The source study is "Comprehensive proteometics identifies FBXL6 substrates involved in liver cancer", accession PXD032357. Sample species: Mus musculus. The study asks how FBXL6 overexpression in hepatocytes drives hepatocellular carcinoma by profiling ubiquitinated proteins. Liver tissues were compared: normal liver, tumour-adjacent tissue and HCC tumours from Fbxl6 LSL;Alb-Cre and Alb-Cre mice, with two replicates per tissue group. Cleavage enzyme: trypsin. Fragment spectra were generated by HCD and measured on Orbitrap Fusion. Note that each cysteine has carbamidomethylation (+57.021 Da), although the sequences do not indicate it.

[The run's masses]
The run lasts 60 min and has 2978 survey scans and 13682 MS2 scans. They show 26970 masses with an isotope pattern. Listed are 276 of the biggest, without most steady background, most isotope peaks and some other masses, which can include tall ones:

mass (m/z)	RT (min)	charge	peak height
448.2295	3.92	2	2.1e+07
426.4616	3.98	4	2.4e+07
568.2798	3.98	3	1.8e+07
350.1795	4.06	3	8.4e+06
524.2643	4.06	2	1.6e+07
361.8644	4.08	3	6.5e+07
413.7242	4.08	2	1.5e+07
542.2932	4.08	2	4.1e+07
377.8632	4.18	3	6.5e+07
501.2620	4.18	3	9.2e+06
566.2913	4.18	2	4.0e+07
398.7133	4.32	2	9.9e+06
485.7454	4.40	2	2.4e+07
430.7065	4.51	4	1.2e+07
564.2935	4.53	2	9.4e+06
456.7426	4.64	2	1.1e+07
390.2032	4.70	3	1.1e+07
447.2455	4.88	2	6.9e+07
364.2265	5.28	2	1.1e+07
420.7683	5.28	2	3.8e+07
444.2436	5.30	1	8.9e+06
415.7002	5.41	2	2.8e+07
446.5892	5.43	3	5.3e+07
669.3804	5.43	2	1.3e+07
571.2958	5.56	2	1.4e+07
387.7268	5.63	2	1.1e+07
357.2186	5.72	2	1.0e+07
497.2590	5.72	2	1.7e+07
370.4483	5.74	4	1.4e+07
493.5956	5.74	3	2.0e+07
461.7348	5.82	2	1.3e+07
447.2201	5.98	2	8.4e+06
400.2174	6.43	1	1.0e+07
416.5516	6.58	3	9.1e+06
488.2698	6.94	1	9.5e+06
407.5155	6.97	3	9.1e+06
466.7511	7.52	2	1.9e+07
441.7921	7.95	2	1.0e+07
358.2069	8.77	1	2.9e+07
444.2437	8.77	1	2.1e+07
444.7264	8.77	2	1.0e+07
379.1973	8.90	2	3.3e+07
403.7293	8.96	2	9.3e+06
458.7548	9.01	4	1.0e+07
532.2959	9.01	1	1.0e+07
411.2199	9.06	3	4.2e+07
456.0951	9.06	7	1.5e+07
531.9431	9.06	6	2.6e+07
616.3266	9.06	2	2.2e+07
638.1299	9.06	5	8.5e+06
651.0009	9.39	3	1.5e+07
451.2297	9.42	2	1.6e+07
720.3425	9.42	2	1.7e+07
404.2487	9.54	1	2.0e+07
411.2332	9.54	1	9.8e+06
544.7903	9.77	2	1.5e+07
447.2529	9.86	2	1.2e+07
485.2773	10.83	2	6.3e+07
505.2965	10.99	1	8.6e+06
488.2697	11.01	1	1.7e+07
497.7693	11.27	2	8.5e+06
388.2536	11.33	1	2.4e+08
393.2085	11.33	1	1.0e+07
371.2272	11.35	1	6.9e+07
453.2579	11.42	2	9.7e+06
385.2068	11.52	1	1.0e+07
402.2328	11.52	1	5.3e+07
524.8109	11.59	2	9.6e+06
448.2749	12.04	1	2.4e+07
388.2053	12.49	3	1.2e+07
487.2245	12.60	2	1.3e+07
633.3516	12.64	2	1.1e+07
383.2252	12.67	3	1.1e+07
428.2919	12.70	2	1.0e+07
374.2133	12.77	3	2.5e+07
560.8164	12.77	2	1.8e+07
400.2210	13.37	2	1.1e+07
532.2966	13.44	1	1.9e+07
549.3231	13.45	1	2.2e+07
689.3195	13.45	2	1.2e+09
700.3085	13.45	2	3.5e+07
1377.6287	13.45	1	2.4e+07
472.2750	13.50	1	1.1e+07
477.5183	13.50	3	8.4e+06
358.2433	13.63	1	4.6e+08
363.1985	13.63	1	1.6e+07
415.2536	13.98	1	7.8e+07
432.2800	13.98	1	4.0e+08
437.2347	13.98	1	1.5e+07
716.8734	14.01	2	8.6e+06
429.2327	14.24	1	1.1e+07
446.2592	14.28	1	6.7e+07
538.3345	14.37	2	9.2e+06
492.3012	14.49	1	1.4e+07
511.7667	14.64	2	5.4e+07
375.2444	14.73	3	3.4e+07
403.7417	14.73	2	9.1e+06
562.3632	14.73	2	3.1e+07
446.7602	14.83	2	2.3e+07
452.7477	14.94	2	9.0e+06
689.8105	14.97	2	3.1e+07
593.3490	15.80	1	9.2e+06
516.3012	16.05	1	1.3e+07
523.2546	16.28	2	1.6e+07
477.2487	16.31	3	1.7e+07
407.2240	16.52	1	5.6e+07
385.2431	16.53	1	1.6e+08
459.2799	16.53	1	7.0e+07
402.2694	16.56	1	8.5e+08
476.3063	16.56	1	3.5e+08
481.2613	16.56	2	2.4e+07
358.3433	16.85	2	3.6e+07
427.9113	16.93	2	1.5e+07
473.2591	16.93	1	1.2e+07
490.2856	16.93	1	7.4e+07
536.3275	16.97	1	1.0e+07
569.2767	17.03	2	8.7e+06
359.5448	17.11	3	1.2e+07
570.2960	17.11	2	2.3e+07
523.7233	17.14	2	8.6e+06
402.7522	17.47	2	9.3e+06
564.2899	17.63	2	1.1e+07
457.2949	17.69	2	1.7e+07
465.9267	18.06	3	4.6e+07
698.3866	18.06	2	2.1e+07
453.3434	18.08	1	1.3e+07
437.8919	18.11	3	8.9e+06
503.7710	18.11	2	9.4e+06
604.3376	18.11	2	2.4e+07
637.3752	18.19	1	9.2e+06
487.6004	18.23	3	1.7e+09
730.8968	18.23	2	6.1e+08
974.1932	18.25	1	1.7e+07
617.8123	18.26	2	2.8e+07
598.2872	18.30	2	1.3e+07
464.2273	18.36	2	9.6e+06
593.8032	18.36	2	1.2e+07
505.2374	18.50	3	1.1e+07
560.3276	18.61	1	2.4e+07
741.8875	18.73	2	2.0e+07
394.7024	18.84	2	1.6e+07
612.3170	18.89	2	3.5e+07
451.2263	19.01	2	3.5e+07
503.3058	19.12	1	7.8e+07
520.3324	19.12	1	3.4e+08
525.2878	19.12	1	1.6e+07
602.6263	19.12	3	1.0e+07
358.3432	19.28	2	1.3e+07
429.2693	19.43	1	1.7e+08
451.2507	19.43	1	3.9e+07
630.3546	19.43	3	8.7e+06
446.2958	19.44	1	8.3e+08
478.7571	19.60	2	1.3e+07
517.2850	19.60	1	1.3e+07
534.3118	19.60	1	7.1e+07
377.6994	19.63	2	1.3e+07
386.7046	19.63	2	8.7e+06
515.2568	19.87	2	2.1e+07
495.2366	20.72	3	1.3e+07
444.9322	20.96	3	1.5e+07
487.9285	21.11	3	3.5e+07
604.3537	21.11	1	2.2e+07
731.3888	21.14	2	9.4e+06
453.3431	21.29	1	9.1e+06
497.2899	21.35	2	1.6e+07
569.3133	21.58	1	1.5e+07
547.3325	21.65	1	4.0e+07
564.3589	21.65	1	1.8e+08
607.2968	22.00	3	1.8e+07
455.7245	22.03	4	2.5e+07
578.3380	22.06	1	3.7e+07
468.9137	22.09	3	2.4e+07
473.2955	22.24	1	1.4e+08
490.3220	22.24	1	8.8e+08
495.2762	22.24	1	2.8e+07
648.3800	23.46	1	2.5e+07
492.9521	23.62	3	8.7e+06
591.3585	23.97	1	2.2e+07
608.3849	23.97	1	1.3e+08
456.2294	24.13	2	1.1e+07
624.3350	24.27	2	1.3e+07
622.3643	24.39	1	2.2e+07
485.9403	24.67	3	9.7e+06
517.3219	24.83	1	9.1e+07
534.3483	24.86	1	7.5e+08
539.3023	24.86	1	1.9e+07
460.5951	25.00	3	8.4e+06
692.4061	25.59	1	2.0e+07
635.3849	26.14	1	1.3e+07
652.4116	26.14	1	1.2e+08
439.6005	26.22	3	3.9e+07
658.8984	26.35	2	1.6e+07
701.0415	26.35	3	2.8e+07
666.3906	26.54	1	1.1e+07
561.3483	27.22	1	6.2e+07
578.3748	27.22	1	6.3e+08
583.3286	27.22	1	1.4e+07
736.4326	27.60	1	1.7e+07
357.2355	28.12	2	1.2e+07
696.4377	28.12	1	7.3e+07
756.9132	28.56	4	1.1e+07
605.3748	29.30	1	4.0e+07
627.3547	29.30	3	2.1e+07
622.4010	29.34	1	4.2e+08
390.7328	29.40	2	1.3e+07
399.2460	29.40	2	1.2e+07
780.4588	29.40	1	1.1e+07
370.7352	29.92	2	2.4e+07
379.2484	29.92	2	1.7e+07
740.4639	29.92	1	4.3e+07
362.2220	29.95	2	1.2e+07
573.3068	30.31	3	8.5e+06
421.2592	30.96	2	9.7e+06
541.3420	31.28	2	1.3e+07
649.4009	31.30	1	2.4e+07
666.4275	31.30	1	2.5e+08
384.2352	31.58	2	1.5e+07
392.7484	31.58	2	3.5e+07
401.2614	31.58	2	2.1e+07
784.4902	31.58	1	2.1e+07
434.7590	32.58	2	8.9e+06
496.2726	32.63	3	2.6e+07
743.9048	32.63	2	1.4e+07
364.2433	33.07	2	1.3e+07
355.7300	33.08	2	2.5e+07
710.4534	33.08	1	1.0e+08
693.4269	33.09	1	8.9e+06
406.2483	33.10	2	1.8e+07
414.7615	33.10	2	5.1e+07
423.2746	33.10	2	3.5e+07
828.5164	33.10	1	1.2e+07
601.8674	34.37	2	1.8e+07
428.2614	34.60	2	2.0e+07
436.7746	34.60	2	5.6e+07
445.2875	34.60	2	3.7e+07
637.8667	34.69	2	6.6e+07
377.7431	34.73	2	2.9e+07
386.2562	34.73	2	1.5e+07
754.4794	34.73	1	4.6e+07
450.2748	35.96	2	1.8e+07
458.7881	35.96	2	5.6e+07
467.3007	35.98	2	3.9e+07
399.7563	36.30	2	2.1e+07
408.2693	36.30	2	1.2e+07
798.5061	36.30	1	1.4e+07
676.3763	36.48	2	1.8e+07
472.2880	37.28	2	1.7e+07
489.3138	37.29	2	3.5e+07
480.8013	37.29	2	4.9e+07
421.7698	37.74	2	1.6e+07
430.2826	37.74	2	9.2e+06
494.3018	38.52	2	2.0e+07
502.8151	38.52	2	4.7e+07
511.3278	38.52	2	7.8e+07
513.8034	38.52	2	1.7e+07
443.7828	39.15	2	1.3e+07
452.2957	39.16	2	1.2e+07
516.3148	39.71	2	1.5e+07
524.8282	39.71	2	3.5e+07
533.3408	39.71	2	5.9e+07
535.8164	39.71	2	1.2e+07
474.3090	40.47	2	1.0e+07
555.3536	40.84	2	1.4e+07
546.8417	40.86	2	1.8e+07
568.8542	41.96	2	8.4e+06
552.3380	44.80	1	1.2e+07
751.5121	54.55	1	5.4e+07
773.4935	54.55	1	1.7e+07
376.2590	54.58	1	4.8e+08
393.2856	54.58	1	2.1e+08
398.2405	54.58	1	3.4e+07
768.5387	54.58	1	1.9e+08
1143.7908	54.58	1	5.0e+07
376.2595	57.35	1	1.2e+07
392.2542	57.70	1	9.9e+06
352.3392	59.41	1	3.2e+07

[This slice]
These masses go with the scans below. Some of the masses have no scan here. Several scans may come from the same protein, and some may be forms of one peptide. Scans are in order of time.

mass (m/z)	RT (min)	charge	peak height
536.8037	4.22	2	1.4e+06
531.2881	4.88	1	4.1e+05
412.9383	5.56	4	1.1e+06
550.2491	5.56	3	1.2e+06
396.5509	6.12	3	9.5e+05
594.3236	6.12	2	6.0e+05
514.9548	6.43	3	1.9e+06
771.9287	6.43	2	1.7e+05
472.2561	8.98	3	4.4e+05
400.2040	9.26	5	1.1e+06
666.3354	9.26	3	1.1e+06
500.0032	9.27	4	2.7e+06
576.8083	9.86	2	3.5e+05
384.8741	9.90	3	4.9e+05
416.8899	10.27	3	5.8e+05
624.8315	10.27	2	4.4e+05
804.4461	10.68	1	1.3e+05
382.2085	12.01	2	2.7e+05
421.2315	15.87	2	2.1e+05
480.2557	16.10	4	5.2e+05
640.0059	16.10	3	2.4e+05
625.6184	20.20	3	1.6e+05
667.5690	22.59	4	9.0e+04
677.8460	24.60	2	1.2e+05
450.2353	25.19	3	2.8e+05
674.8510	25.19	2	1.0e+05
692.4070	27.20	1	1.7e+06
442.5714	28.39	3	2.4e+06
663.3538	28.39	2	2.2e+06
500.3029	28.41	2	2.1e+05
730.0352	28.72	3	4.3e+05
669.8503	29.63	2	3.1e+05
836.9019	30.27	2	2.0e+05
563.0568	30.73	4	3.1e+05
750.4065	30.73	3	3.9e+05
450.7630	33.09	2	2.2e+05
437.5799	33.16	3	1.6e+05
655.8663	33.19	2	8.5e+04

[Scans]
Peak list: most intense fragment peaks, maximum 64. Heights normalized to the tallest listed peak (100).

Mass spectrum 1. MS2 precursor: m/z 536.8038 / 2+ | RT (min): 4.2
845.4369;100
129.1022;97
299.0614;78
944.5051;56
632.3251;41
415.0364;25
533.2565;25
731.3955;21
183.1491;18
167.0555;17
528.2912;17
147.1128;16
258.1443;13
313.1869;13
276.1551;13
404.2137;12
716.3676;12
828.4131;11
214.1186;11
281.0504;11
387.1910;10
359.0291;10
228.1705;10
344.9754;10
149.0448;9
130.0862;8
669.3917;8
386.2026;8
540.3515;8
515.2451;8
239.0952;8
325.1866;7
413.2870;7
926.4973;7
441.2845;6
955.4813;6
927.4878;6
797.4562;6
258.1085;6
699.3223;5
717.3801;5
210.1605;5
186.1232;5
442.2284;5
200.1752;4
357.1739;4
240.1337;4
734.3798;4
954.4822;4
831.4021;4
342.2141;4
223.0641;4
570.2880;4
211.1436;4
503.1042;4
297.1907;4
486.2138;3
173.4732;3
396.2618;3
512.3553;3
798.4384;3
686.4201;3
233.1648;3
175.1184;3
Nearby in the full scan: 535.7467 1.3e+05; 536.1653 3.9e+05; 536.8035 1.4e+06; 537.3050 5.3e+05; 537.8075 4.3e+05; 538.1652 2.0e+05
Likeliest peptide: KVNVVEQEK
Estimated probability: 99%
Protein: Alpha-enolase (Eno1, P17182)
Peak assignments: 147.1128 (y1), 276.1551 (y2), 404.2137 (y3), 533.2565 (y4), 632.3251 (y5), 731.3955 (y6), 845.4369 (y7), 944.5051 (y8), 228.1705 (b2), 342.2141 (b3), 441.2845 (b4), 540.3515 (b5), 669.3917 (b6), 797.4562 (b7), 926.4973 (b8), 129.1022 (y1-H2O), 130.0862 (y1-NH3), 258.1443 (y2-H2O), 386.2026 (y3-H2O), 387.1910 (y3-NH3), 515.2451 (y4-H2O), 828.4131 (y7-NH3), 210.1605 (b2-H2O), 211.1436 (b2-NH3), 325.1866 (b3-NH3), 200.1752 (a2), 413.2870 (a4), 512.3553 (a5), 528.2912 (precursor-NH3^2), 186.1232 (VN-CO internal), 214.1186 (VN internal), 258.1085 (EQ internal), 313.1869 (VNV internal), 357.1739 (VEQ internal), 442.2284 (NVVE internal)

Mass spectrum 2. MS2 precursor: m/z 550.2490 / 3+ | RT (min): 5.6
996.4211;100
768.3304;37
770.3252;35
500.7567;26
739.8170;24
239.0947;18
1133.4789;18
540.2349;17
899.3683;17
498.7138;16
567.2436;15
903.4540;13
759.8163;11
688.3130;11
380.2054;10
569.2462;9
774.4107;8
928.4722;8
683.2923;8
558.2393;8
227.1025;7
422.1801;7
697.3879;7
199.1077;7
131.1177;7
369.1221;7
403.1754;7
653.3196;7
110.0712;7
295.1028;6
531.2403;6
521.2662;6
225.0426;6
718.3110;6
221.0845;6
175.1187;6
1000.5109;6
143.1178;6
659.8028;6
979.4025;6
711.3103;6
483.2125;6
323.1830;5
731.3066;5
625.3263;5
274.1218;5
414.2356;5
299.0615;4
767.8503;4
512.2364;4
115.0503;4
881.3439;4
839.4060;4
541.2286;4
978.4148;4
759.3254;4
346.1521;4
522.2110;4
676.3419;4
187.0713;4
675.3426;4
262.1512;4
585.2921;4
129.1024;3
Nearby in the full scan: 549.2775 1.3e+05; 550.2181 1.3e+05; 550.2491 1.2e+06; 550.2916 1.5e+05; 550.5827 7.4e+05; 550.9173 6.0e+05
Likeliest peptide: ICK(gg)HPESNFCSR
Estimated probability: 99%
Protein: Alcohol dehydrogenase 1 (Adh1, P00329)
Peak assignments: 175.1187 (y1), 262.1512 (y2), 422.1801 (y3), 569.2462 (y4), 683.2923 (y5), 770.3252 (y6), 899.3683 (y7), 996.4211 (y8), 498.7138 (y8^2), 1133.4789 (y9), 567.2436 (y9^2), 688.3130 (y10^2), 768.3304 (y11^2), 274.1218 (b2), 653.3196 (b4), 978.4148 (y8-H2O), 979.4025 (y8-NH3), 558.2393 (y9-H2O^2), 759.3254 (y11-H2O^2), 759.8163 (y11-NH3^2), 625.3263 (a4), 199.1077 (PE-CO internal), 227.1025 (PE internal), 380.2054 (K(gg)H internal), 403.1754 (CK(gg) internal), 540.2349 (CK(gg)H internal), 110.0712 (Imm-H)

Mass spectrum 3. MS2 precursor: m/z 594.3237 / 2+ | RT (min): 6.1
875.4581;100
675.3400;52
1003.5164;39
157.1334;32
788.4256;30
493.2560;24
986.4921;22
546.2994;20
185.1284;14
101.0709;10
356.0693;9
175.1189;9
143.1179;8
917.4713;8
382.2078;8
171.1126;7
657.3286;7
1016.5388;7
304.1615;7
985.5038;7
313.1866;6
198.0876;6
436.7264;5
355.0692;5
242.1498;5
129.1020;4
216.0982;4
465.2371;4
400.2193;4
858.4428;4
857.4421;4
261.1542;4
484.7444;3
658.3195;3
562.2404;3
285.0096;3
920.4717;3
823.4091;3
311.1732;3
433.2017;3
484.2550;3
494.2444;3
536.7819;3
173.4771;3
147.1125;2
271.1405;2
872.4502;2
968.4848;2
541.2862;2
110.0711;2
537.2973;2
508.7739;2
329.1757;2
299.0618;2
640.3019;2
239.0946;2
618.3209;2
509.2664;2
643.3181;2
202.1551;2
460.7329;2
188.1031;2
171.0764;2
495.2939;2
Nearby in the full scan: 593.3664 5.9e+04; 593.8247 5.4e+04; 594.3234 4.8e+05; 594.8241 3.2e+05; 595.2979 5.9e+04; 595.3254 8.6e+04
Likeliest peptide: ALQSIEK(gg)ER
Estimated probability: 99%
Protein: Transmembrane protein 205 (Tmem205, Q91XE8)
Peak assignments: 175.1189 (y1), 304.1615 (y2), 546.2994 (y3), 675.3400 (y4), 788.4256 (y5), 875.4581 (y6), 1003.5164 (y7), 185.1284 (b2), 313.1866 (b3), 400.2193 (b4), 657.3286 (y4-H2O), 658.3195 (y4-NH3), 857.4421 (y6-H2O), 985.5038 (y7-H2O), 986.4921 (y7-NH3), 493.2560 (y7-H2O^2), 382.2078 (b4-H2O), 495.2939 (b5-H2O), 157.1334 (a2), 188.1031 (QS-CO internal), 198.0876 (QS-H2O internal), 216.0982 (QS internal), 242.1498 (LQ internal), 101.0709 (Imm-Q), 858.4428 (y6-H2O M+1)

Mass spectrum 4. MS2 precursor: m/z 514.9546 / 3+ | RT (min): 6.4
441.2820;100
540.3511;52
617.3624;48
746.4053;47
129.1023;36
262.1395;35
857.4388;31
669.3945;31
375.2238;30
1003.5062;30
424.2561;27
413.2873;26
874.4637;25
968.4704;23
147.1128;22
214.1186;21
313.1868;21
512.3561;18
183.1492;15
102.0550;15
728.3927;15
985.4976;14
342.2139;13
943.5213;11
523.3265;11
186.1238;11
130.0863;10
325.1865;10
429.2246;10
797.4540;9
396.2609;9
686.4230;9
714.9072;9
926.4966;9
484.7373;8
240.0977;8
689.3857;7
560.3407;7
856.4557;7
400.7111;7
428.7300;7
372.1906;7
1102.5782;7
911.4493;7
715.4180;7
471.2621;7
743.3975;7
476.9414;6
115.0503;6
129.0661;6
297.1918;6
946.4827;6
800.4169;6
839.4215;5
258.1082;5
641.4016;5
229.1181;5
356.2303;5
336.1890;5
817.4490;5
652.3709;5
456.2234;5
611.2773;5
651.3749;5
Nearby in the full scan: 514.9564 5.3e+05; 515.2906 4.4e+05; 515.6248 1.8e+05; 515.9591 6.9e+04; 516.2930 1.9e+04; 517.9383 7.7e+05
Against scan 1, this peptide measures about 470.25 Da heavier. Shared peaks include scan 1's b3, b4, b5, b6, b7, b8 and y1. Moved by the same mass: that scan's y2 to 746.4053 (y5 here), y3 to 874.4637 (y6 here), y4 to 1003.5062 (y7 here), y5 to 1102.5782 (y8 here).
Likeliest peptide: KVNVVEQEK(gg)IDK
Estimated probability: 99%
Protein: Alpha-enolase (Eno1, P17182)
Peak assignments: 147.1128 (y1), 262.1395 (y2), 375.2238 (y3), 617.3624 (y4), 746.4053 (y5), 874.4637 (y6), 1003.5062 (y7), 1102.5782 (y8), 342.2139 (b3), 441.2820 (b4), 540.3511 (b5), 669.3945 (b6), 797.4540 (b7), 926.4966 (b8), 129.1023 (y1-H2O), 130.0863 (y1-NH3), 728.3927 (y5-H2O), 856.4557 (y6-H2O), 857.4388 (y6-NH3), 428.7300 (y6-H2O^2), 429.2246 (y6-NH3^2), 985.4976 (y7-H2O), 325.1865 (b3-NH3), 424.2561 (b4-NH3), 523.3265 (b5-NH3), 652.3709 (b6-NH3), 413.2873 (a4), 512.3561 (a5), 641.4016 (a6), 186.1238 (VN-CO internal), 214.1186 (VN internal), 229.1181 (VE internal), 240.0977 (EQ-H2O internal), 258.1082 (EQ internal), 313.1868 (VNV internal), 356.2303 (K(gg)I internal), 372.1906 (EK(gg) internal), 102.0550 (Imm-E)

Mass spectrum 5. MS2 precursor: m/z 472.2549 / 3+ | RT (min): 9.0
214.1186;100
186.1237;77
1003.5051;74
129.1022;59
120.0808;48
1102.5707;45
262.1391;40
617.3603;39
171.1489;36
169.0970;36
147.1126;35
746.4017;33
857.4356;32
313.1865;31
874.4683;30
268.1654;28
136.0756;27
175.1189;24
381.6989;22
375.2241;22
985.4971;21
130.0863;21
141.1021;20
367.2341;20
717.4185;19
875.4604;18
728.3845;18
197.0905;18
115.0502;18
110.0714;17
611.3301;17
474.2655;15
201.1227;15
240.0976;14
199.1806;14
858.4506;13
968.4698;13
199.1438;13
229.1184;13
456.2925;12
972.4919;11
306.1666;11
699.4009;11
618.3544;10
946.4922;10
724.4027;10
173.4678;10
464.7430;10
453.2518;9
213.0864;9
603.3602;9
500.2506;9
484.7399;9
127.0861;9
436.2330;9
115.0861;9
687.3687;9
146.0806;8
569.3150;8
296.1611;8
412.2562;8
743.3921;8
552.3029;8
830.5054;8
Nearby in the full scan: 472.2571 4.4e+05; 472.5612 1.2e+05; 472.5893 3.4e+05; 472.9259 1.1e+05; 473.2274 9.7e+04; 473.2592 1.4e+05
Compared with scan 4, the neutral mass is about 128.10 Da lighter. Shared peaks include that scan's y1, y2, y3, y4, y5, y6, y7 and y8. Shifted by that mass: that scan's b3 to 214.1186 (b2 here), b4 to 313.1865 (b3 here), b5 to 412.2562 (b4 here).
Likeliest peptide: VNVVEQEK(gg)IDK
Estimated probability: 99%
Protein: Alpha-enolase (Eno1, P17182)
Peak assignments: 147.1126 (y1), 262.1391 (y2), 375.2241 (y3), 617.3603 (y4), 746.4017 (y5), 874.4683 (y6), 1003.5051 (y7), 1102.5707 (y8), 214.1186 (b2), 313.1865 (b3), 412.2562 (b4), 129.1022 (y1-H2O), 130.0863 (y1-NH3), 857.4356 (y6-NH3), 985.4971 (y7-H2O), 197.0905 (b2-NH3), 296.1611 (b3-NH3), 186.1237 (a2), 171.1489 (VV-CO internal), 199.1438 (VV internal), 201.1227 (VE-CO internal), 229.1184 (VE internal)

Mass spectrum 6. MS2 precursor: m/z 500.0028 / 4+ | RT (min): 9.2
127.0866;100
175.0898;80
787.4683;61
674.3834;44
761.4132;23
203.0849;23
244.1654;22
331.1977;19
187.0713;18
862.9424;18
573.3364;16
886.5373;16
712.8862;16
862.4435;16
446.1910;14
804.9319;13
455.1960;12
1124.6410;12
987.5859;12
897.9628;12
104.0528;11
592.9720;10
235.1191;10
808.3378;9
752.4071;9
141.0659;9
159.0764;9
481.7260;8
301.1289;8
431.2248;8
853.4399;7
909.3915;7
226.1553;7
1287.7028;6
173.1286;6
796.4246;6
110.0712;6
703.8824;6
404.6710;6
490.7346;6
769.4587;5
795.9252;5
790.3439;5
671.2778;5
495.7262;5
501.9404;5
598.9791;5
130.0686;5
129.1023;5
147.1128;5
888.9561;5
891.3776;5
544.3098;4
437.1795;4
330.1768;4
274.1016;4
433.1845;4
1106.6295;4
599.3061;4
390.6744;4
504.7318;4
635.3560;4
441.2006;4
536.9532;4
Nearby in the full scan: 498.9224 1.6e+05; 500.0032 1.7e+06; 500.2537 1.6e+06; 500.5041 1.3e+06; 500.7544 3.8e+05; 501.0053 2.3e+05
Likeliest peptide: AMADSPHYHTVLTK(gg)SPK
Estimated probability: 99%
Protein: Cystathionine beta-synthase (Cbs, Q91WT9)
Peak assignments: 147.1128 (y1), 244.1654 (y2), 331.1977 (y3), 573.3364 (y4), 674.3834 (y5), 787.4683 (y6), 886.5373 (y7), 987.5859 (y8), 1124.6410 (y9), 1287.7028 (y10), 712.8862 (y11^2), 761.4132 (y12^2), 804.9319 (y13^2), 536.9532 (y13^3), 862.4435 (y14^2), 897.9628 (y15^2), 598.9791 (y15^3), 203.0849 (b2), 437.1795 (b8^2), 129.1023 (y1-H2O), 226.1553 (y2-H2O), 769.4587 (y6-H2O), 1106.6295 (y9-H2O), 635.3560 (y10-H2O^2), 703.8824 (y11-H2O^2), 752.4071 (y12-H2O^2), 795.9252 (y13-H2O^2), 853.4399 (y14-H2O^2), 888.9561 (y15-H2O^2), 175.0898 (a2), 159.0764 (AD-CO internal), 187.0713 (AD internal), 235.1191 (PH internal), 274.1016 (ADS internal), 301.1289 (HY internal), 330.1768 (K(gg)S internal), 431.2248 (TK(gg)S internal), 544.3098 (LTK(gg)S internal), 104.0528 (Imm-M), 110.0712 (Imm-H), 796.4246 (y13-H2O^2 M+1), 862.9424 (y14^2 M+1)

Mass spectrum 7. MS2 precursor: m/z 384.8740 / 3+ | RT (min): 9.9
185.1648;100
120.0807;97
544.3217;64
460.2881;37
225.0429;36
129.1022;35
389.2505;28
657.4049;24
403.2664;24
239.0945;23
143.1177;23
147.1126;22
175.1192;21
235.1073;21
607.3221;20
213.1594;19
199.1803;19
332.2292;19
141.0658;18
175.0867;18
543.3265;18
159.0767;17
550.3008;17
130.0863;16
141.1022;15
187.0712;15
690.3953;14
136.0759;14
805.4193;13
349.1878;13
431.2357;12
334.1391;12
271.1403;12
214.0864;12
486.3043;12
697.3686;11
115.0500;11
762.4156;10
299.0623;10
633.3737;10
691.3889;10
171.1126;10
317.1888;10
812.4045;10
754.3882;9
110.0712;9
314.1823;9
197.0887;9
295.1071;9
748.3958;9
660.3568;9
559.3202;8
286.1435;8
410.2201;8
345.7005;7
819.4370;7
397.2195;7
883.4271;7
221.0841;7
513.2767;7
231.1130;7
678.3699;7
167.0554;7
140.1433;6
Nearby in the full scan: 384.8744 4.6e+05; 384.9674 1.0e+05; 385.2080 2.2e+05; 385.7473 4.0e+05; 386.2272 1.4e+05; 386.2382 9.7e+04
Likeliest peptide: LVADFM(ox)AK(gg)K
Estimated probability: 99%
Protein: Alcohol dehydrogenase 1 (Adh1, P00329)
Peak assignments: 147.1126 (y1), 389.2505 (y2), 460.2881 (y3), 607.3221 (y4), 754.3882 (y5), 213.1594 (b2), 129.1022 (y1-H2O), 130.0863 (y1-NH3), 543.3265 (y4-CH4SO), 690.3953 (y5-CH4SO), 805.4193 (y6-CH4SO), 185.1648 (a2), 334.1391 (ADF internal), 120.0807 (Imm-F)

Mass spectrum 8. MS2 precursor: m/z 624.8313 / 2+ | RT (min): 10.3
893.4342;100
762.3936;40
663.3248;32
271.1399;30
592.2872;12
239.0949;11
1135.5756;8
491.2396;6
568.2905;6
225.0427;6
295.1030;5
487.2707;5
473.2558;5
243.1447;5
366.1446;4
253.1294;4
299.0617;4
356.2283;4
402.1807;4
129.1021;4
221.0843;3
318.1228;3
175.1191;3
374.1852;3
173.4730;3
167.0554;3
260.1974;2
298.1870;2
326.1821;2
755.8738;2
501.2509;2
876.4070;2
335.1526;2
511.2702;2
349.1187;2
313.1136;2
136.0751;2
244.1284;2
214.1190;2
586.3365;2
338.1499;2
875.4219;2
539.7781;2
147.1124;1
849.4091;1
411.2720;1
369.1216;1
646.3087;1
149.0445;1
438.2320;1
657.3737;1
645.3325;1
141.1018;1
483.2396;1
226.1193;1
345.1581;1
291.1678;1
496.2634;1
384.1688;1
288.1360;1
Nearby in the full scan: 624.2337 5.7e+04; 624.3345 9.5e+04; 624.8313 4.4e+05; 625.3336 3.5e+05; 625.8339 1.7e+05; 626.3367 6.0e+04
Likeliest peptide: IK(gg)MVATGVCR
Estimated probability: 99%
Protein: Alcohol dehydrogenase 1 (Adh1, P00329)
Peak assignments: 175.1191 (y1), 335.1526 (y2), 491.2396 (y4), 592.2872 (y5), 663.3248 (y6), 762.3936 (y7), 893.4342 (y8), 1135.5756 (y9), 568.2905 (y9^2), 356.2283 (b2), 487.2707 (b3), 586.3365 (b4), 657.3737 (b5), 318.1228 (y2-NH3), 288.1360 (y5-NH3^2), 875.4219 (y8-H2O), 876.4070 (y8-NH3), 374.1852 (K(gg)M internal), 473.2558 (K(gg)MV internal)

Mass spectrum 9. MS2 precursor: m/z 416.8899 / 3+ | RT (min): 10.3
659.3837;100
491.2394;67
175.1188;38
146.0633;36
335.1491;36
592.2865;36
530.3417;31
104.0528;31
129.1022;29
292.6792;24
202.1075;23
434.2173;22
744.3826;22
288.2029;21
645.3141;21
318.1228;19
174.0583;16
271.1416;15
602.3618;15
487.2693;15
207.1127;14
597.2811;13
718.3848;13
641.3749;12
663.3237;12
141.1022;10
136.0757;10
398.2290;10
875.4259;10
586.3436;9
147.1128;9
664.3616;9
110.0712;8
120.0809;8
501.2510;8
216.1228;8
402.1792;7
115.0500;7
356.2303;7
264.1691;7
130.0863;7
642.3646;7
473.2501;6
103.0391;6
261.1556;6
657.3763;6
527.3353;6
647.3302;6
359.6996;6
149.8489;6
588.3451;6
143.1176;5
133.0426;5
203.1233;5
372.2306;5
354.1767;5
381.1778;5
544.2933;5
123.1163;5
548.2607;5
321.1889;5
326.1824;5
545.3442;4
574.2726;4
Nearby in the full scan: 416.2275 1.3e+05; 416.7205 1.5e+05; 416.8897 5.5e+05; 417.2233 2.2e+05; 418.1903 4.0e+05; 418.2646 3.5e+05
Same neutral mass as scan 8, at another charge and at about the same time. Recurring here: scan 8's b3, b4, b5, y1, y2, y4, y5 and y6.
Likeliest peptide: IK(gg)MVATGVCR
Estimated probability: 99%
Protein: Alcohol dehydrogenase 1 (Adh1, P00329)
Peak assignments: 175.1188 (y1), 335.1491 (y2), 434.2173 (y3), 491.2394 (y4), 592.2865 (y5), 663.3237 (y6), 356.2303 (b2), 487.2693 (b3), 586.3436 (b4), 657.3763 (b5), 318.1228 (y2-NH3), 574.2726 (y5-H2O), 645.3141 (y6-H2O), 744.3826 (y7-H2O), 875.4259 (y8-H2O), 473.2501 (K(gg)MV internal), 544.2933 (K(gg)MVA internal), 104.0528 (Imm-M), 133.0426 (Imm-C(cam))

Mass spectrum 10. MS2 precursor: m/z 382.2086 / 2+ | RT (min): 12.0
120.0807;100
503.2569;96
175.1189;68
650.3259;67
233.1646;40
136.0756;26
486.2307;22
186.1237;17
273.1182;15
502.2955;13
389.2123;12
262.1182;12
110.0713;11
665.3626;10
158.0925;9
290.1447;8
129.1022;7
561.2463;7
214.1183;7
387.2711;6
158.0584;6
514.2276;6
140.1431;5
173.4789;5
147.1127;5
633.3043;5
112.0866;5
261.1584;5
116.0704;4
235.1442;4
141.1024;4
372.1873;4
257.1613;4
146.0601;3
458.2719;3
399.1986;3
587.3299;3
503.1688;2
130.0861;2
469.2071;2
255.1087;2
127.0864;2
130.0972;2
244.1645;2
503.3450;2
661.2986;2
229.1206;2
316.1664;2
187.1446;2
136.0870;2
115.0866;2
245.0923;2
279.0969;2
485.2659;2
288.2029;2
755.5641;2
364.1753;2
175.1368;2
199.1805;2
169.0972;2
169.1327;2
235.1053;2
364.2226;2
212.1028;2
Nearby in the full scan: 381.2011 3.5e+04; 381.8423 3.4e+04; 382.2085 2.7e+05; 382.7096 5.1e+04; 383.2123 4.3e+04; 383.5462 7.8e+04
Likeliest peptide: no peptide assigned

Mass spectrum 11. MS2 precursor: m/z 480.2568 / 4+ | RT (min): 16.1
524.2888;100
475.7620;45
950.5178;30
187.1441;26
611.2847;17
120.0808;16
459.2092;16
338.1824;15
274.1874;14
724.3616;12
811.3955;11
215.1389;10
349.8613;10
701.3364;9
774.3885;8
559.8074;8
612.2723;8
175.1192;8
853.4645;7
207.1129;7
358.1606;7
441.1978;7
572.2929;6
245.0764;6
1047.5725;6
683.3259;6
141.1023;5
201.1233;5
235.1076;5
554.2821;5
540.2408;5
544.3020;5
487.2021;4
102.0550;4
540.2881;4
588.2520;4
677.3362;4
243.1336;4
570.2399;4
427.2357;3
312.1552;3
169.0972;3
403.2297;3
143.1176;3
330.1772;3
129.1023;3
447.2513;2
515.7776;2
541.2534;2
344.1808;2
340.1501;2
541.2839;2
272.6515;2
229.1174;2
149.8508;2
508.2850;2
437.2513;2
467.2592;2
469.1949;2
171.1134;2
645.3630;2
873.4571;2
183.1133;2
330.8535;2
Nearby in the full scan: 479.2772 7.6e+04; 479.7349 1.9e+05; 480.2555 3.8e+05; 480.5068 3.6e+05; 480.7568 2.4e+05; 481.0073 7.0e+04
Likeliest peptide: TIEDIEVAPPK(gg)AHEVR
Estimated probability: 99%
Protein: Alcohol dehydrogenase 1 (Adh1, P00329)
Peak assignments: 175.1192 (y1), 274.1874 (y2), 403.2297 (y3), 540.2881 (y4), 853.4645 (y6), 427.2357 (y6^2), 950.5178 (y7), 475.7620 (y7^2), 1047.5725 (y8), 524.2888 (y8^2), 349.8613 (y8^3), 559.8074 (y9^2), 215.1389 (b2), 344.1808 (b3), 459.2092 (b4), 572.2929 (b5), 701.3364 (b6), 515.7776 (y8-NH3^2), 441.1978 (b4-H2O), 554.2821 (b5-H2O), 683.3259 (b6-H2O), 187.1441 (a2), 544.3020 (a5), 141.1023 (AP-CO internal), 143.1176 (VA-CO internal), 169.0972 (AP internal), 171.1134 (VA internal), 201.1233 (DI-CO internal), 229.1174 (DI internal), 243.1336 (IE internal), 245.0764 (ED internal), 340.1501 (IED-H2O internal), 358.1606 (IED internal), 437.2513 (PPK(gg) internal), 487.2021 (EDIE internal), 508.2850 (APPK(gg) internal), 677.3362 (PK(gg)AHE internal), 774.3885 (PPK(gg)AHE internal), 102.0550 (Imm-E)

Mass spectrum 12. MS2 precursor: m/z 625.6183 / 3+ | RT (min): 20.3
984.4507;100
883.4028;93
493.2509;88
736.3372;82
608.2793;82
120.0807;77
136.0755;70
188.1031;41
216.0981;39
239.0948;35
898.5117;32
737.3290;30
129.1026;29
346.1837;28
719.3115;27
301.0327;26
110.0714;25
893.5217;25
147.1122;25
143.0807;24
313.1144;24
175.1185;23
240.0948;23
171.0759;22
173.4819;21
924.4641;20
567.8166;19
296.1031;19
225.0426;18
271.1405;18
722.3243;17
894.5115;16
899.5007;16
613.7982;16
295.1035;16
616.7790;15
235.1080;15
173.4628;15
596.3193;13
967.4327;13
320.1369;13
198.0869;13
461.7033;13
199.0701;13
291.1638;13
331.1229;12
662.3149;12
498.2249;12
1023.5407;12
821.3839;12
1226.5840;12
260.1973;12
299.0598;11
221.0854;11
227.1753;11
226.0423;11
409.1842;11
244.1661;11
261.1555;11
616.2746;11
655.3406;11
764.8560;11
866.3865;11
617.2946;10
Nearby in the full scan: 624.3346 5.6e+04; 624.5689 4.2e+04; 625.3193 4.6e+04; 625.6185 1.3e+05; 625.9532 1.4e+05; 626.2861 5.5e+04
Likeliest peptide: NTDFGNK(gg)TFQDFGNR
Estimated probability: 99%
Protein: Receptor-transporting protein 4 (Rtp4, Q9ER80)
Peak assignments: 175.1185 (y1), 346.1837 (y3), 493.2509 (y4), 608.2793 (y5), 736.3372 (y6), 883.4028 (y7), 984.4507 (y8), 1226.5840 (y9), 613.7982 (y9^2), 216.0981 (b2), 331.1229 (b3), 719.3115 (y6-NH3), 866.3865 (y7-NH3), 967.4327 (y8-NH3), 198.0869 (b2-H2O), 199.0701 (b2-NH3), 313.1144 (b3-H2O), 188.1031 (a2), 120.0807 (Imm-F)

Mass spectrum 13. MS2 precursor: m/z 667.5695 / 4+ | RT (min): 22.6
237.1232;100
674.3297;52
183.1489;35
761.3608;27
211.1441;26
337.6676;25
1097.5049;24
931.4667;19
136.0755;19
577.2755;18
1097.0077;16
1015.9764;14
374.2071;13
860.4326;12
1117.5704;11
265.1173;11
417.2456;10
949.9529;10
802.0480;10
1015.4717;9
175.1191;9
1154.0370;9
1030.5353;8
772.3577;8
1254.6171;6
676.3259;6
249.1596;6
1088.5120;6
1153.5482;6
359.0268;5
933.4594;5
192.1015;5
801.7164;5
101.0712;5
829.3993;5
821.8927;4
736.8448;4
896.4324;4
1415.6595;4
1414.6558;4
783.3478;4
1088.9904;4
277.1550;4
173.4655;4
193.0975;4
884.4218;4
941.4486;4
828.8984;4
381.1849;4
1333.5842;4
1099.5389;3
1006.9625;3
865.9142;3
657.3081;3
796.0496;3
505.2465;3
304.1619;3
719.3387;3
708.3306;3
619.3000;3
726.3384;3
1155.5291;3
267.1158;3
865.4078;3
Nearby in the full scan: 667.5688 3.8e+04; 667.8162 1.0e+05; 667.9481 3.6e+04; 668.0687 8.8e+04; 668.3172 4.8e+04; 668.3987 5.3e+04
Likeliest peptide: TYPLYMNQK(gg)CHSVAVSPCIER
Estimated probability: 99%
Protein: N-myc-interactor (Nmi, O35309)
Peak assignments: 175.1191 (y1), 304.1619 (y2), 417.2456 (y3), 577.2755 (y4), 674.3297 (y5), 337.6676 (y5^2), 761.3608 (y6), 381.1849 (y6^2), 860.4326 (y7), 931.4667 (y8), 1030.5353 (y9), 1117.5704 (y10), 1254.6171 (y11), 1414.6558 (y12), 828.8984 (y13^2), 949.9529 (y15^2), 1015.4717 (y16^2), 1097.0077 (y17^2), 1153.5482 (y18^2), 801.7164 (y19^3), 265.1173 (b2), 657.3081 (y5-NH3), 619.3000 (y11-NH3^2), 884.4218 (y14-NH3^2), 1006.9625 (y16-NH3^2), 237.1232 (a2), 183.1489 (PL-CO internal), 211.1441 (PL internal), 249.1596 (LY-CO internal), 277.1550 (LY internal), 374.2071 (YPL internal), 505.2465 (PLYM internal), 101.0712 (Imm-Q), 136.0755 (Imm-Y), 802.0480 (y19^3 M+1), 829.3993 (y13^2 M+1), 1015.9764 (y16^2 M+1), 1097.5049 (y17^2 M+1), 1415.6595 (y12 M+1)

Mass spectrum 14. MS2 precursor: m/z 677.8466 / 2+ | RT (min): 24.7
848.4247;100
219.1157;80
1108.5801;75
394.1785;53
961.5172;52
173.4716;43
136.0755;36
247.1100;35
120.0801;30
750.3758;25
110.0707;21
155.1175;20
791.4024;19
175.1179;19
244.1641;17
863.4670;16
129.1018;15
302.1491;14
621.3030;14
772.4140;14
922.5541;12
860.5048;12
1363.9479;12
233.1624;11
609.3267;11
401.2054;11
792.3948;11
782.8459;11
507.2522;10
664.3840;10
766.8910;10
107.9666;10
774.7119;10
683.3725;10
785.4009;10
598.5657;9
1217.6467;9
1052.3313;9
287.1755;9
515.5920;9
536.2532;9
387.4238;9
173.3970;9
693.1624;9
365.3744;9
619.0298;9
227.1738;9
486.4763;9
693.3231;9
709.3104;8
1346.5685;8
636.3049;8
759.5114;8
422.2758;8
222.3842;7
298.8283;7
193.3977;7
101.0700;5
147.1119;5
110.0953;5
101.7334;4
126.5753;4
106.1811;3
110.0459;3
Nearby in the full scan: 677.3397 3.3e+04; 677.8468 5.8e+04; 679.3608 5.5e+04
Likeliest peptide: M(ox)VFIGGINCVTK
Estimated probability: 99%
Protein: UDP-glucuronosyltransferase 1-2 (Ugt1a2, P70691)
Peak assignments: 147.1119 (y1), 507.2522 (y4), 791.4024 (y7), 961.5172 (y9), 1108.5801 (y10), 247.1100 (b2), 394.1785 (b3), 621.3030 (b6), 848.4247 (b8), 129.1018 (y1-H2O), 219.1157 (a2), 120.0801 (Imm-F)

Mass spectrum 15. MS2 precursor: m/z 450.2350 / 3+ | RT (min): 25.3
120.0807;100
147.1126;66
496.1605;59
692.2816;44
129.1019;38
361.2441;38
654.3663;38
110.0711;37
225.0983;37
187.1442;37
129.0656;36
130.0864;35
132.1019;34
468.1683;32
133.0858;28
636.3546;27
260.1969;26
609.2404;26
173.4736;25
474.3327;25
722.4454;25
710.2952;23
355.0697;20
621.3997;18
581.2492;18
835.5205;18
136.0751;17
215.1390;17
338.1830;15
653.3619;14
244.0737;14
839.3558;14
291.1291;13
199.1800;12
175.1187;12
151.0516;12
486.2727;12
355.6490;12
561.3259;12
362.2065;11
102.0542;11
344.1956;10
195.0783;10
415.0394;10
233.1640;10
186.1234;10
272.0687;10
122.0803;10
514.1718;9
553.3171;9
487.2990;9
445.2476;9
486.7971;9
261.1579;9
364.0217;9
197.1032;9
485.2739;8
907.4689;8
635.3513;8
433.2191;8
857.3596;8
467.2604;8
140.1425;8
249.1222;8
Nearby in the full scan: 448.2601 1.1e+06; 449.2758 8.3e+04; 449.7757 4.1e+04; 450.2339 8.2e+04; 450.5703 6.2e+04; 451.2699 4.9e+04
Likeliest peptide: ECSHITFLTIK
Estimated probability: 99%
Protein: Lysosomal protective protein (Ctsa, P16675)
Peak assignments: 147.1126 (y1), 260.1969 (y2), 361.2441 (y3), 474.3327 (y4), 621.3997 (y5), 722.4454 (y6), 835.5205 (y7), 486.7971 (y8^2), 514.1718 (b4), 129.1019 (y1-H2O), 130.0864 (y1-NH3), 272.0687 (b2-H2O), 496.1605 (b4-H2O), 609.2404 (b5-H2O), 710.2952 (b6-H2O), 355.6490 (b6-H2O^2), 857.3596 (b7-H2O), 102.0542 (a1), 187.1442 (IT-CO internal), 197.1032 (SH-CO internal), 215.1390 (IT internal), 225.0983 (SH internal), 233.1640 (FL-CO internal), 249.1222 (TF internal), 261.1579 (FL internal), 338.1830 (SHI internal), 344.1956 (ITF-H2O internal), 362.2065 (ITF internal), 110.0711 (Imm-H), 120.0807 (Imm-F), 487.2990 (y8^2 M+1)

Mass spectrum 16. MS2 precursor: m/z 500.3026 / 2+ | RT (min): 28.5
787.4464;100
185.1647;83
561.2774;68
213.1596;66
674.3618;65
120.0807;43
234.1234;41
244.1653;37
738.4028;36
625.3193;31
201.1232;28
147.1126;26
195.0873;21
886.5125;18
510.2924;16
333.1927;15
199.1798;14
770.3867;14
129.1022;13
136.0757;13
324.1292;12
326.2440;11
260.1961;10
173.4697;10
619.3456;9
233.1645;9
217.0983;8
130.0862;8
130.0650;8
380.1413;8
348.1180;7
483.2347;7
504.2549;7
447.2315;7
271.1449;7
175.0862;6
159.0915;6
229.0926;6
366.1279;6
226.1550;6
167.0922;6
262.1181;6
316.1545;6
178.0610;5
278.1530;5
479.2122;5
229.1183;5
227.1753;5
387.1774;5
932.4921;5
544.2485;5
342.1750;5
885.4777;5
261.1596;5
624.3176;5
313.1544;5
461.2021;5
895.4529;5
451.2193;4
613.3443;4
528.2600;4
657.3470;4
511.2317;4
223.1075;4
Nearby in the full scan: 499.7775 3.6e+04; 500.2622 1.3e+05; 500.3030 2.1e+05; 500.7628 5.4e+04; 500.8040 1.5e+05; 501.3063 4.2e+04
Likeliest peptide: IVILGGNWK
Estimated probability: 99%
Protein: SEC14-like protein 4 (Sec14l4, Q8R0F9)
Peak assignments: 147.1126 (y1), 333.1927 (y2), 447.2315 (y3), 504.2549 (y4), 561.2774 (y5), 674.3618 (y6), 787.4464 (y7), 886.5125 (y8), 213.1596 (b2), 326.2440 (b3), 129.1022 (y1-H2O), 130.0862 (y1-NH3), 544.2485 (y5-NH3), 185.1647 (a2), 199.1798 (IL-CO internal), 227.1753 (IL internal), 229.0926 (GGN internal), 342.1750 (LGGN internal), 159.0915 (Imm-W)

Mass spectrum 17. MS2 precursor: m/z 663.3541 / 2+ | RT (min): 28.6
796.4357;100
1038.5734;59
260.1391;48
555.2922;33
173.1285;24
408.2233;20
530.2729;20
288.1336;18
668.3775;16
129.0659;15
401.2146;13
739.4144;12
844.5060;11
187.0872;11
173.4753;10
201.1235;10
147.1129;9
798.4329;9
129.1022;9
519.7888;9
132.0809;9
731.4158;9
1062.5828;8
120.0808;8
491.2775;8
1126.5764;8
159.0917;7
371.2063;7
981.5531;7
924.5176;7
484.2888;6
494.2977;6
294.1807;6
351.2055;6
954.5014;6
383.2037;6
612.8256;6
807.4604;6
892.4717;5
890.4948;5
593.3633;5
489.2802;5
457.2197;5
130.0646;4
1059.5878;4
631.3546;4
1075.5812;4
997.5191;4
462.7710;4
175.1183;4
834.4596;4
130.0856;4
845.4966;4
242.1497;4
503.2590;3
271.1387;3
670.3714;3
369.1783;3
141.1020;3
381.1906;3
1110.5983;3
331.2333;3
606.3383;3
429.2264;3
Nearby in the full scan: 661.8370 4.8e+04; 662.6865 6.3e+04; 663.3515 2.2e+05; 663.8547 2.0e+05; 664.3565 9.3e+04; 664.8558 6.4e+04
Likeliest peptide: TWK(gg)GAIFGGFK
Estimated probability: 99%
Protein: Alcohol dehydrogenase 1 (Adh1, P00329)
Peak assignments: 147.1129 (y1), 294.1807 (y2), 351.2055 (y3), 408.2233 (y4), 555.2922 (y5), 668.3775 (y6), 739.4144 (y7), 796.4357 (y8), 1038.5734 (y9), 519.7888 (y9^2), 612.8256 (y10^2), 288.1336 (b2), 530.2729 (b3), 129.1022 (y1-H2O), 130.0856 (y1-NH3), 260.1391 (a2), 129.0659 (GA internal), 242.1497 (GAI internal), 371.2063 (K(gg)GA internal), 429.2264 (WK(gg) internal), 484.2888 (K(gg)GAI internal), 120.0808 (Imm-F), 159.0917 (Imm-W)

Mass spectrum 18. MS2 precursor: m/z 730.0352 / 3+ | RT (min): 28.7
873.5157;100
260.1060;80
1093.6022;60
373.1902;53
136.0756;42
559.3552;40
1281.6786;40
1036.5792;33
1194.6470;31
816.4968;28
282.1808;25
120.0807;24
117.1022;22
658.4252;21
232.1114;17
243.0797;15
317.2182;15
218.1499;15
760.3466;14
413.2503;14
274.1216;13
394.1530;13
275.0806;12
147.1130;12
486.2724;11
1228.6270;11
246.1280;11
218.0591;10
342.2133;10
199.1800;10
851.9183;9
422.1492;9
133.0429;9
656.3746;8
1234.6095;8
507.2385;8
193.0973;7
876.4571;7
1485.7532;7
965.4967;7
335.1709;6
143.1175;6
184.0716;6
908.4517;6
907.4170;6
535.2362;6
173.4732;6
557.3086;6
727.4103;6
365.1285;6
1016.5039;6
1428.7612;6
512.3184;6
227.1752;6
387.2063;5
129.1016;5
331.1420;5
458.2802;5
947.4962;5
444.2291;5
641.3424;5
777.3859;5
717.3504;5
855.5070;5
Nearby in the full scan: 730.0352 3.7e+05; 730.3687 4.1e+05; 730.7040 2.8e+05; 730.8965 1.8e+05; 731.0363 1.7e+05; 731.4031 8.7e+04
Likeliest peptide: VCLIGCGFSTGYGSAVK(gg)VAK
Estimated probability: 99%
Protein: Alcohol dehydrogenase 1 (Adh1, P00329)
Peak assignments: 147.1130 (y1), 218.1499 (y2), 317.2182 (y3), 559.3552 (y4), 658.4252 (y5), 816.4968 (y7), 873.5157 (y8), 1036.5792 (y9), 1093.6022 (y10), 1194.6470 (y11), 1281.6786 (y12), 641.3424 (y12^2), 851.9183 (y16^2), 908.4517 (y17^2), 260.1060 (b2), 373.1902 (b3), 486.2724 (b4), 760.3466 (b7), 907.4170 (b8), 129.1016 (y1-H2O), 855.5070 (y8-H2O), 232.1114 (a2), 458.2802 (a4), 199.1800 (LI-CO internal), 218.0591 (GC internal), 227.1752 (LI internal), 246.1280 (CL-CO internal), 274.1216 (CL internal), 275.0806 (GCG internal), 331.1420 (IGC internal), 342.2133 (VK(gg) internal), 365.1285 (CGF internal), 387.2063 (CLI internal), 413.2503 (AVK(gg) internal), 422.1492 (GCGF internal), 444.2291 (CLIG internal), 512.3184 (AVK(gg)V internal), 120.0807 (Imm-F), 133.0429 (Imm-C(cam)), 136.0756 (Imm-Y)

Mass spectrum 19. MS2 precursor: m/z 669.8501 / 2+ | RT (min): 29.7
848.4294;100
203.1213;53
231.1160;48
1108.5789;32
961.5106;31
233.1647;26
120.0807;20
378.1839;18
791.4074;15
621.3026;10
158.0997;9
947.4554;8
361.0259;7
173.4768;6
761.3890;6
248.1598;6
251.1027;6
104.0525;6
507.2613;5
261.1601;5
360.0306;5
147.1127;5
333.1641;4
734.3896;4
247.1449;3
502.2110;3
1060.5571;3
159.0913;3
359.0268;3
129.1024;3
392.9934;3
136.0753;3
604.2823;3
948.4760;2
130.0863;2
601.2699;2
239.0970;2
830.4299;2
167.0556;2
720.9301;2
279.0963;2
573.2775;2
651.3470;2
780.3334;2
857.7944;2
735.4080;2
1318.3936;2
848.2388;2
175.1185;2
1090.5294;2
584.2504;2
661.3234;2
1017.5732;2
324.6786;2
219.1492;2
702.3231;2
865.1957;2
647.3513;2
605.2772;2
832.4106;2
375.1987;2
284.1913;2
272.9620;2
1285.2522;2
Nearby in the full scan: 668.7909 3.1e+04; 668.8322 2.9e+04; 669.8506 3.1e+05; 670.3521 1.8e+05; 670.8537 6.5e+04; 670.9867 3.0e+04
Against scan 14, this peptide measures about 15.99 Da lighter. Shared peaks include scan 14's y1, y4, y7, y9 and y10. Shifted by that mass: scan 14's b2 to 231.1160, b3 to 378.1839.
Likeliest peptide: MVFIGGINCVTK
Estimated probability: 99%
Protein: UDP-glucuronosyltransferase 1-2 (Ugt1a2, P70691)
Peak assignments: 147.1127 (y1), 248.1598 (y2), 507.2613 (y4), 621.3026 (y5), 734.3896 (y6), 791.4074 (y7), 848.4294 (y8), 961.5106 (y9), 1108.5789 (y10), 231.1160 (b2), 378.1839 (b3), 129.1024 (y1-H2O), 130.0863 (y1-NH3), 203.1213 (a2), 219.1492 (VF-CO internal), 233.1647 (FI-CO internal), 247.1449 (VF internal), 261.1601 (FI internal), 104.0525 (Imm-M), 120.0807 (Imm-F)

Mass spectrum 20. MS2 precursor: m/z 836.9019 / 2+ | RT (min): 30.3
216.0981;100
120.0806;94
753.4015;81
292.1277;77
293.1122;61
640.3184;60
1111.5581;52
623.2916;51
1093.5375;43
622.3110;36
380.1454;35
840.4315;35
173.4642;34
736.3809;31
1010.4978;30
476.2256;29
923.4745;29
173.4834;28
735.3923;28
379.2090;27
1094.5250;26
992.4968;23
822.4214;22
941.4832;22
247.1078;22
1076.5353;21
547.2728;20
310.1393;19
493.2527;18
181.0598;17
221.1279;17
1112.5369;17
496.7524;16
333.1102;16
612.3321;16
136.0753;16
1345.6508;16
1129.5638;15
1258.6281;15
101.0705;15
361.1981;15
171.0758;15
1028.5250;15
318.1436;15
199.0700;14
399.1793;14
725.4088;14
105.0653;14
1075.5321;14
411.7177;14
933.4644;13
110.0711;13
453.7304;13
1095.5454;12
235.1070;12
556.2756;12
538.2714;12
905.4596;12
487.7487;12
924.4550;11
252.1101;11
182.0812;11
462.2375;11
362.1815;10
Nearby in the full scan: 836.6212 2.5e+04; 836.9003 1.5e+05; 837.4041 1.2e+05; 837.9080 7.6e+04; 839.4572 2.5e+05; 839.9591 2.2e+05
Likeliest peptide: QIHNFISTSTFSQY
Estimated probability: 99%
Protein: Alcohol dehydrogenase 1 (Adh1, P00329)
Peak assignments: 182.0812 (y1), 310.1393 (y2), 379.2090 (b3), 493.2527 (b4), 640.3184 (b5), 753.4015 (b6), 840.4315 (b7), 941.4832 (b8), 1028.5250 (b9), 1129.5638 (b10), 292.1277 (y2-H2O), 293.1122 (y2-NH3), 380.1454 (y3-NH3), 361.1981 (b3-H2O), 362.1815 (b3-NH3), 476.2256 (b4-NH3), 622.3110 (b5-H2O), 623.2916 (b5-NH3), 735.3923 (b6-H2O), 736.3809 (b6-NH3), 822.4214 (b7-H2O), 411.7177 (b7-H2O^2), 923.4745 (b8-H2O), 924.4550 (b8-NH3), 462.2375 (b8-H2O^2), 1010.4978 (b9-H2O), 1111.5581 (b10-H2O), 1112.5369 (b10-NH3), 556.2756 (b10-H2O^2), 1258.6281 (b11-H2O), 1345.6508 (b12-H2O), 101.0705 (a1), 725.4088 (a6), 216.0981 (SQ internal), 235.1070 (FS internal), 252.1101 (HN internal), 399.1793 (HNF internal), 110.0711 (Imm-H), 120.0806 (Imm-F), 136.0753 (Imm-Y)

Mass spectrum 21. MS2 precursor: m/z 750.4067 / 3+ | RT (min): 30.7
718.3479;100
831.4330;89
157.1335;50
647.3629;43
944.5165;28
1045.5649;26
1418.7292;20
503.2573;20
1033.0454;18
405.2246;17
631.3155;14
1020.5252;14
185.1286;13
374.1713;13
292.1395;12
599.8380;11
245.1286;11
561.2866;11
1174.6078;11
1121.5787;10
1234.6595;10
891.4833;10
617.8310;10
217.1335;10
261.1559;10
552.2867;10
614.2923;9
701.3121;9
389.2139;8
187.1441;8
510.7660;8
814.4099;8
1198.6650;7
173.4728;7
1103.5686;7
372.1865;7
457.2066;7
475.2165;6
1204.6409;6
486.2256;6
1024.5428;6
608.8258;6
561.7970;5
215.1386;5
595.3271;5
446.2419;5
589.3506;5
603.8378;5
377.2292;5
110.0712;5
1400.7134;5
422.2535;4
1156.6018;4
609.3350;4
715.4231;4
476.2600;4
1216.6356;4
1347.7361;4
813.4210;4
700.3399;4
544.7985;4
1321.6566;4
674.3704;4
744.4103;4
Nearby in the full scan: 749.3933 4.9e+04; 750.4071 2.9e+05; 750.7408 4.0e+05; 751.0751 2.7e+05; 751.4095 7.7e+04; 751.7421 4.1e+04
Likeliest peptide: ALPGHLK(gg)PFETLLSQNQGGK
Estimated probability: 99%
Protein: Glutathione S-transferase P 1 (Gstp1, P19157) (or a close relative)
Peak assignments: 261.1559 (y3), 389.2139 (y4), 503.2573 (y5), 631.3155 (y6), 718.3479 (y7), 831.4330 (y8), 944.5165 (y9), 1045.5649 (y10), 1174.6078 (y11), 1418.7292 (y13), 1033.0454 (y18^2), 185.1286 (b2), 476.2600 (b5), 589.3506 (b6), 1204.6409 (b10), 372.1865 (y4-NH3), 486.2256 (y5-NH3), 614.2923 (y6-NH3), 700.3399 (y7-H2O), 813.4210 (y8-H2O), 814.4099 (y8-NH3), 1156.6018 (y11-H2O), 1400.7134 (y13-H2O), 157.1335 (a2), 744.4103 (precursor-H2O^3), 187.1441 (TL-CO internal), 215.1386 (TL internal), 217.1335 (PF-CO internal), 245.1286 (PF internal), 292.1395 (PGH internal), 374.1713 (PFE internal), 405.2246 (LPGH internal), 475.2165 (PFET internal), 647.3629 (PGHLK(gg) internal), 110.0712 (Imm-H)

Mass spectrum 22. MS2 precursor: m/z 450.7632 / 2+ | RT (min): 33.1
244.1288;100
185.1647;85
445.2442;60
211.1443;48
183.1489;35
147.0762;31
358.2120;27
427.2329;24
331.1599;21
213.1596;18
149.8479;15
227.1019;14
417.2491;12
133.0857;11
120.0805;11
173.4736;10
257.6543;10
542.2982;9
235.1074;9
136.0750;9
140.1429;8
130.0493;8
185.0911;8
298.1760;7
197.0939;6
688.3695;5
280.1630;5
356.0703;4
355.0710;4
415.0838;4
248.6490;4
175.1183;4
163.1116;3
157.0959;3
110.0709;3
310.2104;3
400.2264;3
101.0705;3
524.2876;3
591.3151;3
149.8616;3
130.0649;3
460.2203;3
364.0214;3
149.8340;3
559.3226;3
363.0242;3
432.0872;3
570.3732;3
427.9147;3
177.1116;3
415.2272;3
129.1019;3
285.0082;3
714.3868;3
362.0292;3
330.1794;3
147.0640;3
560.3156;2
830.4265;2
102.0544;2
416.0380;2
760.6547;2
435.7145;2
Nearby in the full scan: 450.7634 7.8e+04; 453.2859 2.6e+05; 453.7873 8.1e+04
Likeliest peptide: VIPLFSPQ
Estimated probability: 95%
Protein: Alcohol dehydrogenase 1 (Adh1, P00329)
Peak assignments: 147.0762 (y1), 244.1288 (y2), 331.1599 (y3), 591.3151 (y5), 688.3695 (y6), 213.1596 (b2), 310.2104 (b3), 570.3732 (b5), 130.0493 (y1-NH3), 227.1019 (y2-NH3), 460.2203 (y4-H2O), 185.1647 (a2), 157.0959 (SP-CO internal), 183.1489 (IP-CO internal), 185.0911 (SP internal), 211.1443 (IP internal), 235.1074 (FS internal), 358.2120 (PLF internal), 445.2442 (PLFS internal), 542.2982 (PLFSP internal), 101.0705 (Imm-Q), 120.0805 (Imm-F)

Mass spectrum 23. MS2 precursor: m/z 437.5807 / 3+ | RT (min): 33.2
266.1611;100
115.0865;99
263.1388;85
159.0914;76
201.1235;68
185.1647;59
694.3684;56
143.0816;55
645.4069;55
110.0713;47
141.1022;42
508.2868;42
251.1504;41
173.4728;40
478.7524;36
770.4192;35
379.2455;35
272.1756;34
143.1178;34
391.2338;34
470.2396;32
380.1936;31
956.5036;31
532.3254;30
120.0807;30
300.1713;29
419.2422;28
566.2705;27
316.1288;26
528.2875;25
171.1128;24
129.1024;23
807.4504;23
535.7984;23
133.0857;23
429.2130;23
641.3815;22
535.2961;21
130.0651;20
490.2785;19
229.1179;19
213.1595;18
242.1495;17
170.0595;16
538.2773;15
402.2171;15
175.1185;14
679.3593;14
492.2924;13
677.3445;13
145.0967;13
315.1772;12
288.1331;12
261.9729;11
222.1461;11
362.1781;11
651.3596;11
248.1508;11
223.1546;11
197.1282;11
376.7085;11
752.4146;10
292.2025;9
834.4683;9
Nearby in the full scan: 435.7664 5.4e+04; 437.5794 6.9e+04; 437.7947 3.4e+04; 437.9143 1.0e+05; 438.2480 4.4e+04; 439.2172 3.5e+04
Likeliest peptide: AAVLWELHKPF
Estimated probability: 99%
Protein: Alcohol dehydrogenase 1 (Adh1, P00329)
Peak assignments: 263.1388 (y2), 391.2338 (y3), 528.2875 (y4), 641.3815 (y5), 770.4192 (y6), 956.5036 (y7), 478.7524 (y7^2), 535.2961 (y8^2), 143.0816 (b2), 242.1495 (b3), 752.4146 (y6-H2O), 376.7085 (y6-H2O^2), 470.2396 (y7-NH3^2), 115.0865 (a2), 379.2455 (LHK internal), 380.1936 (ELH internal), 429.2130 (LWE internal), 508.2868 (ELHK internal), 566.2705 (WELH internal), 110.0713 (Imm-H), 120.0807 (Imm-F), 159.0914 (Imm-W), 535.7984 (y8^2 M+1)

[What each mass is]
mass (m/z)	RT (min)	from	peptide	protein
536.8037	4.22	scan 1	KVNVVEQEK	Eno1
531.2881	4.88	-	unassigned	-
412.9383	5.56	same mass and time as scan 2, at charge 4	ICK(gg)HPESNFCSR	Adh1
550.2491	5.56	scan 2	ICK(gg)HPESNFCSR	Adh1
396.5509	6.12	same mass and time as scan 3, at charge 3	ALQSIEK(gg)ER	Tmem205
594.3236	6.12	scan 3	ALQSIEK(gg)ER	Tmem205
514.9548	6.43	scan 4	KVNVVEQEK(gg)IDK	Eno1
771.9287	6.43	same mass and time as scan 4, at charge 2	KVNVVEQEK(gg)IDK	Eno1
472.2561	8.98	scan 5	VNVVEQEK(gg)IDK	Eno1
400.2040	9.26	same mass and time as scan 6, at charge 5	AMADSPHYHTVLTK(gg)SPK	Cbs
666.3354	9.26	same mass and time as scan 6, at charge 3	AMADSPHYHTVLTK(gg)SPK	Cbs
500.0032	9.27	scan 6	AMADSPHYHTVLTK(gg)SPK	Cbs
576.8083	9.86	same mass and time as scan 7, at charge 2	LVADFM(ox)AK(gg)K	Adh1
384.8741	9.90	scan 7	LVADFM(ox)AK(gg)K	Adh1
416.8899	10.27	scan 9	IK(gg)MVATGVCR	Adh1
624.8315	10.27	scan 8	IK(gg)MVATGVCR	Adh1
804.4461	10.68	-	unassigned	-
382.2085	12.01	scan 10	unassigned	-
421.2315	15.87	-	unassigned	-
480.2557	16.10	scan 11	TIEDIEVAPPK(gg)AHEVR	Adh1
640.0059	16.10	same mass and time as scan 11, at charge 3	TIEDIEVAPPK(gg)AHEVR	Adh1
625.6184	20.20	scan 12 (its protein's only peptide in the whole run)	NTDFGNK(gg)TFQDFGNR	Rtp4 (rests on one peptide)
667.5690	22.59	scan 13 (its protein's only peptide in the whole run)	TYPLYMNQK(gg)CHSVAVSPCIER	Nmi (rests on one peptide)
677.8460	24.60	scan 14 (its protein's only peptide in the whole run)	M(ox)VFIGGINCVTK	Ugt1a2 (rests on one peptide)
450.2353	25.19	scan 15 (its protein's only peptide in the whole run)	ECSHITFLTIK	Ctsa (rests on one peptide)
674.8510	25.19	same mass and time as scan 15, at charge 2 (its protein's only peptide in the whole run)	ECSHITFLTIK	Ctsa (rests on one peptide)
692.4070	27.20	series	probably a PEG-type polymer or detergent, in a series 44.026 Da apart in neutral mass	-
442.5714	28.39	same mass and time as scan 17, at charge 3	TWK(gg)GAIFGGFK	Adh1
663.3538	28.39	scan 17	TWK(gg)GAIFGGFK	Adh1
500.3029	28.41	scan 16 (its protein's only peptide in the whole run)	IVILGGNWK	Sec14l4 (rests on one peptide)
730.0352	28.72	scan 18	VCLIGCGFSTGYGSAVK(gg)VAK	Adh1
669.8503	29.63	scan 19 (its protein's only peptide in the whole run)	MVFIGGINCVTK	Ugt1a2 (rests on one peptide)
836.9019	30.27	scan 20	QIHNFISTSTFSQY	Adh1
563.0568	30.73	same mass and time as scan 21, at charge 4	ALPGHLK(gg)PFETLLSQNQGGK	Gstp1 (or a close relative)
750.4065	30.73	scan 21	ALPGHLK(gg)PFETLLSQNQGGK	Gstp1 (or a close relative)
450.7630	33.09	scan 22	VIPLFSPQ	Adh1
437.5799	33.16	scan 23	AAVLWELHKPF	Adh1
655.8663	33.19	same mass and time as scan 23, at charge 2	AAVLWELHKPF	Adh1

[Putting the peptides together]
- Scans 1, 4 and 5: 3 peptides of Alpha-enolase (Eno1, P17182). These scans cover residues 81-92 of its 434 residues.
- Scans 2, 7, 8, 9, 11, 17, 18, 20, 22 and 23: 9 peptides of Alcohol dehydrogenase 1 (Adh1, P00329). These scans cover residues 12-48, 90-97, 103-114, 137-150, 170-189, 314-324 and 332-340 of its 375 residues.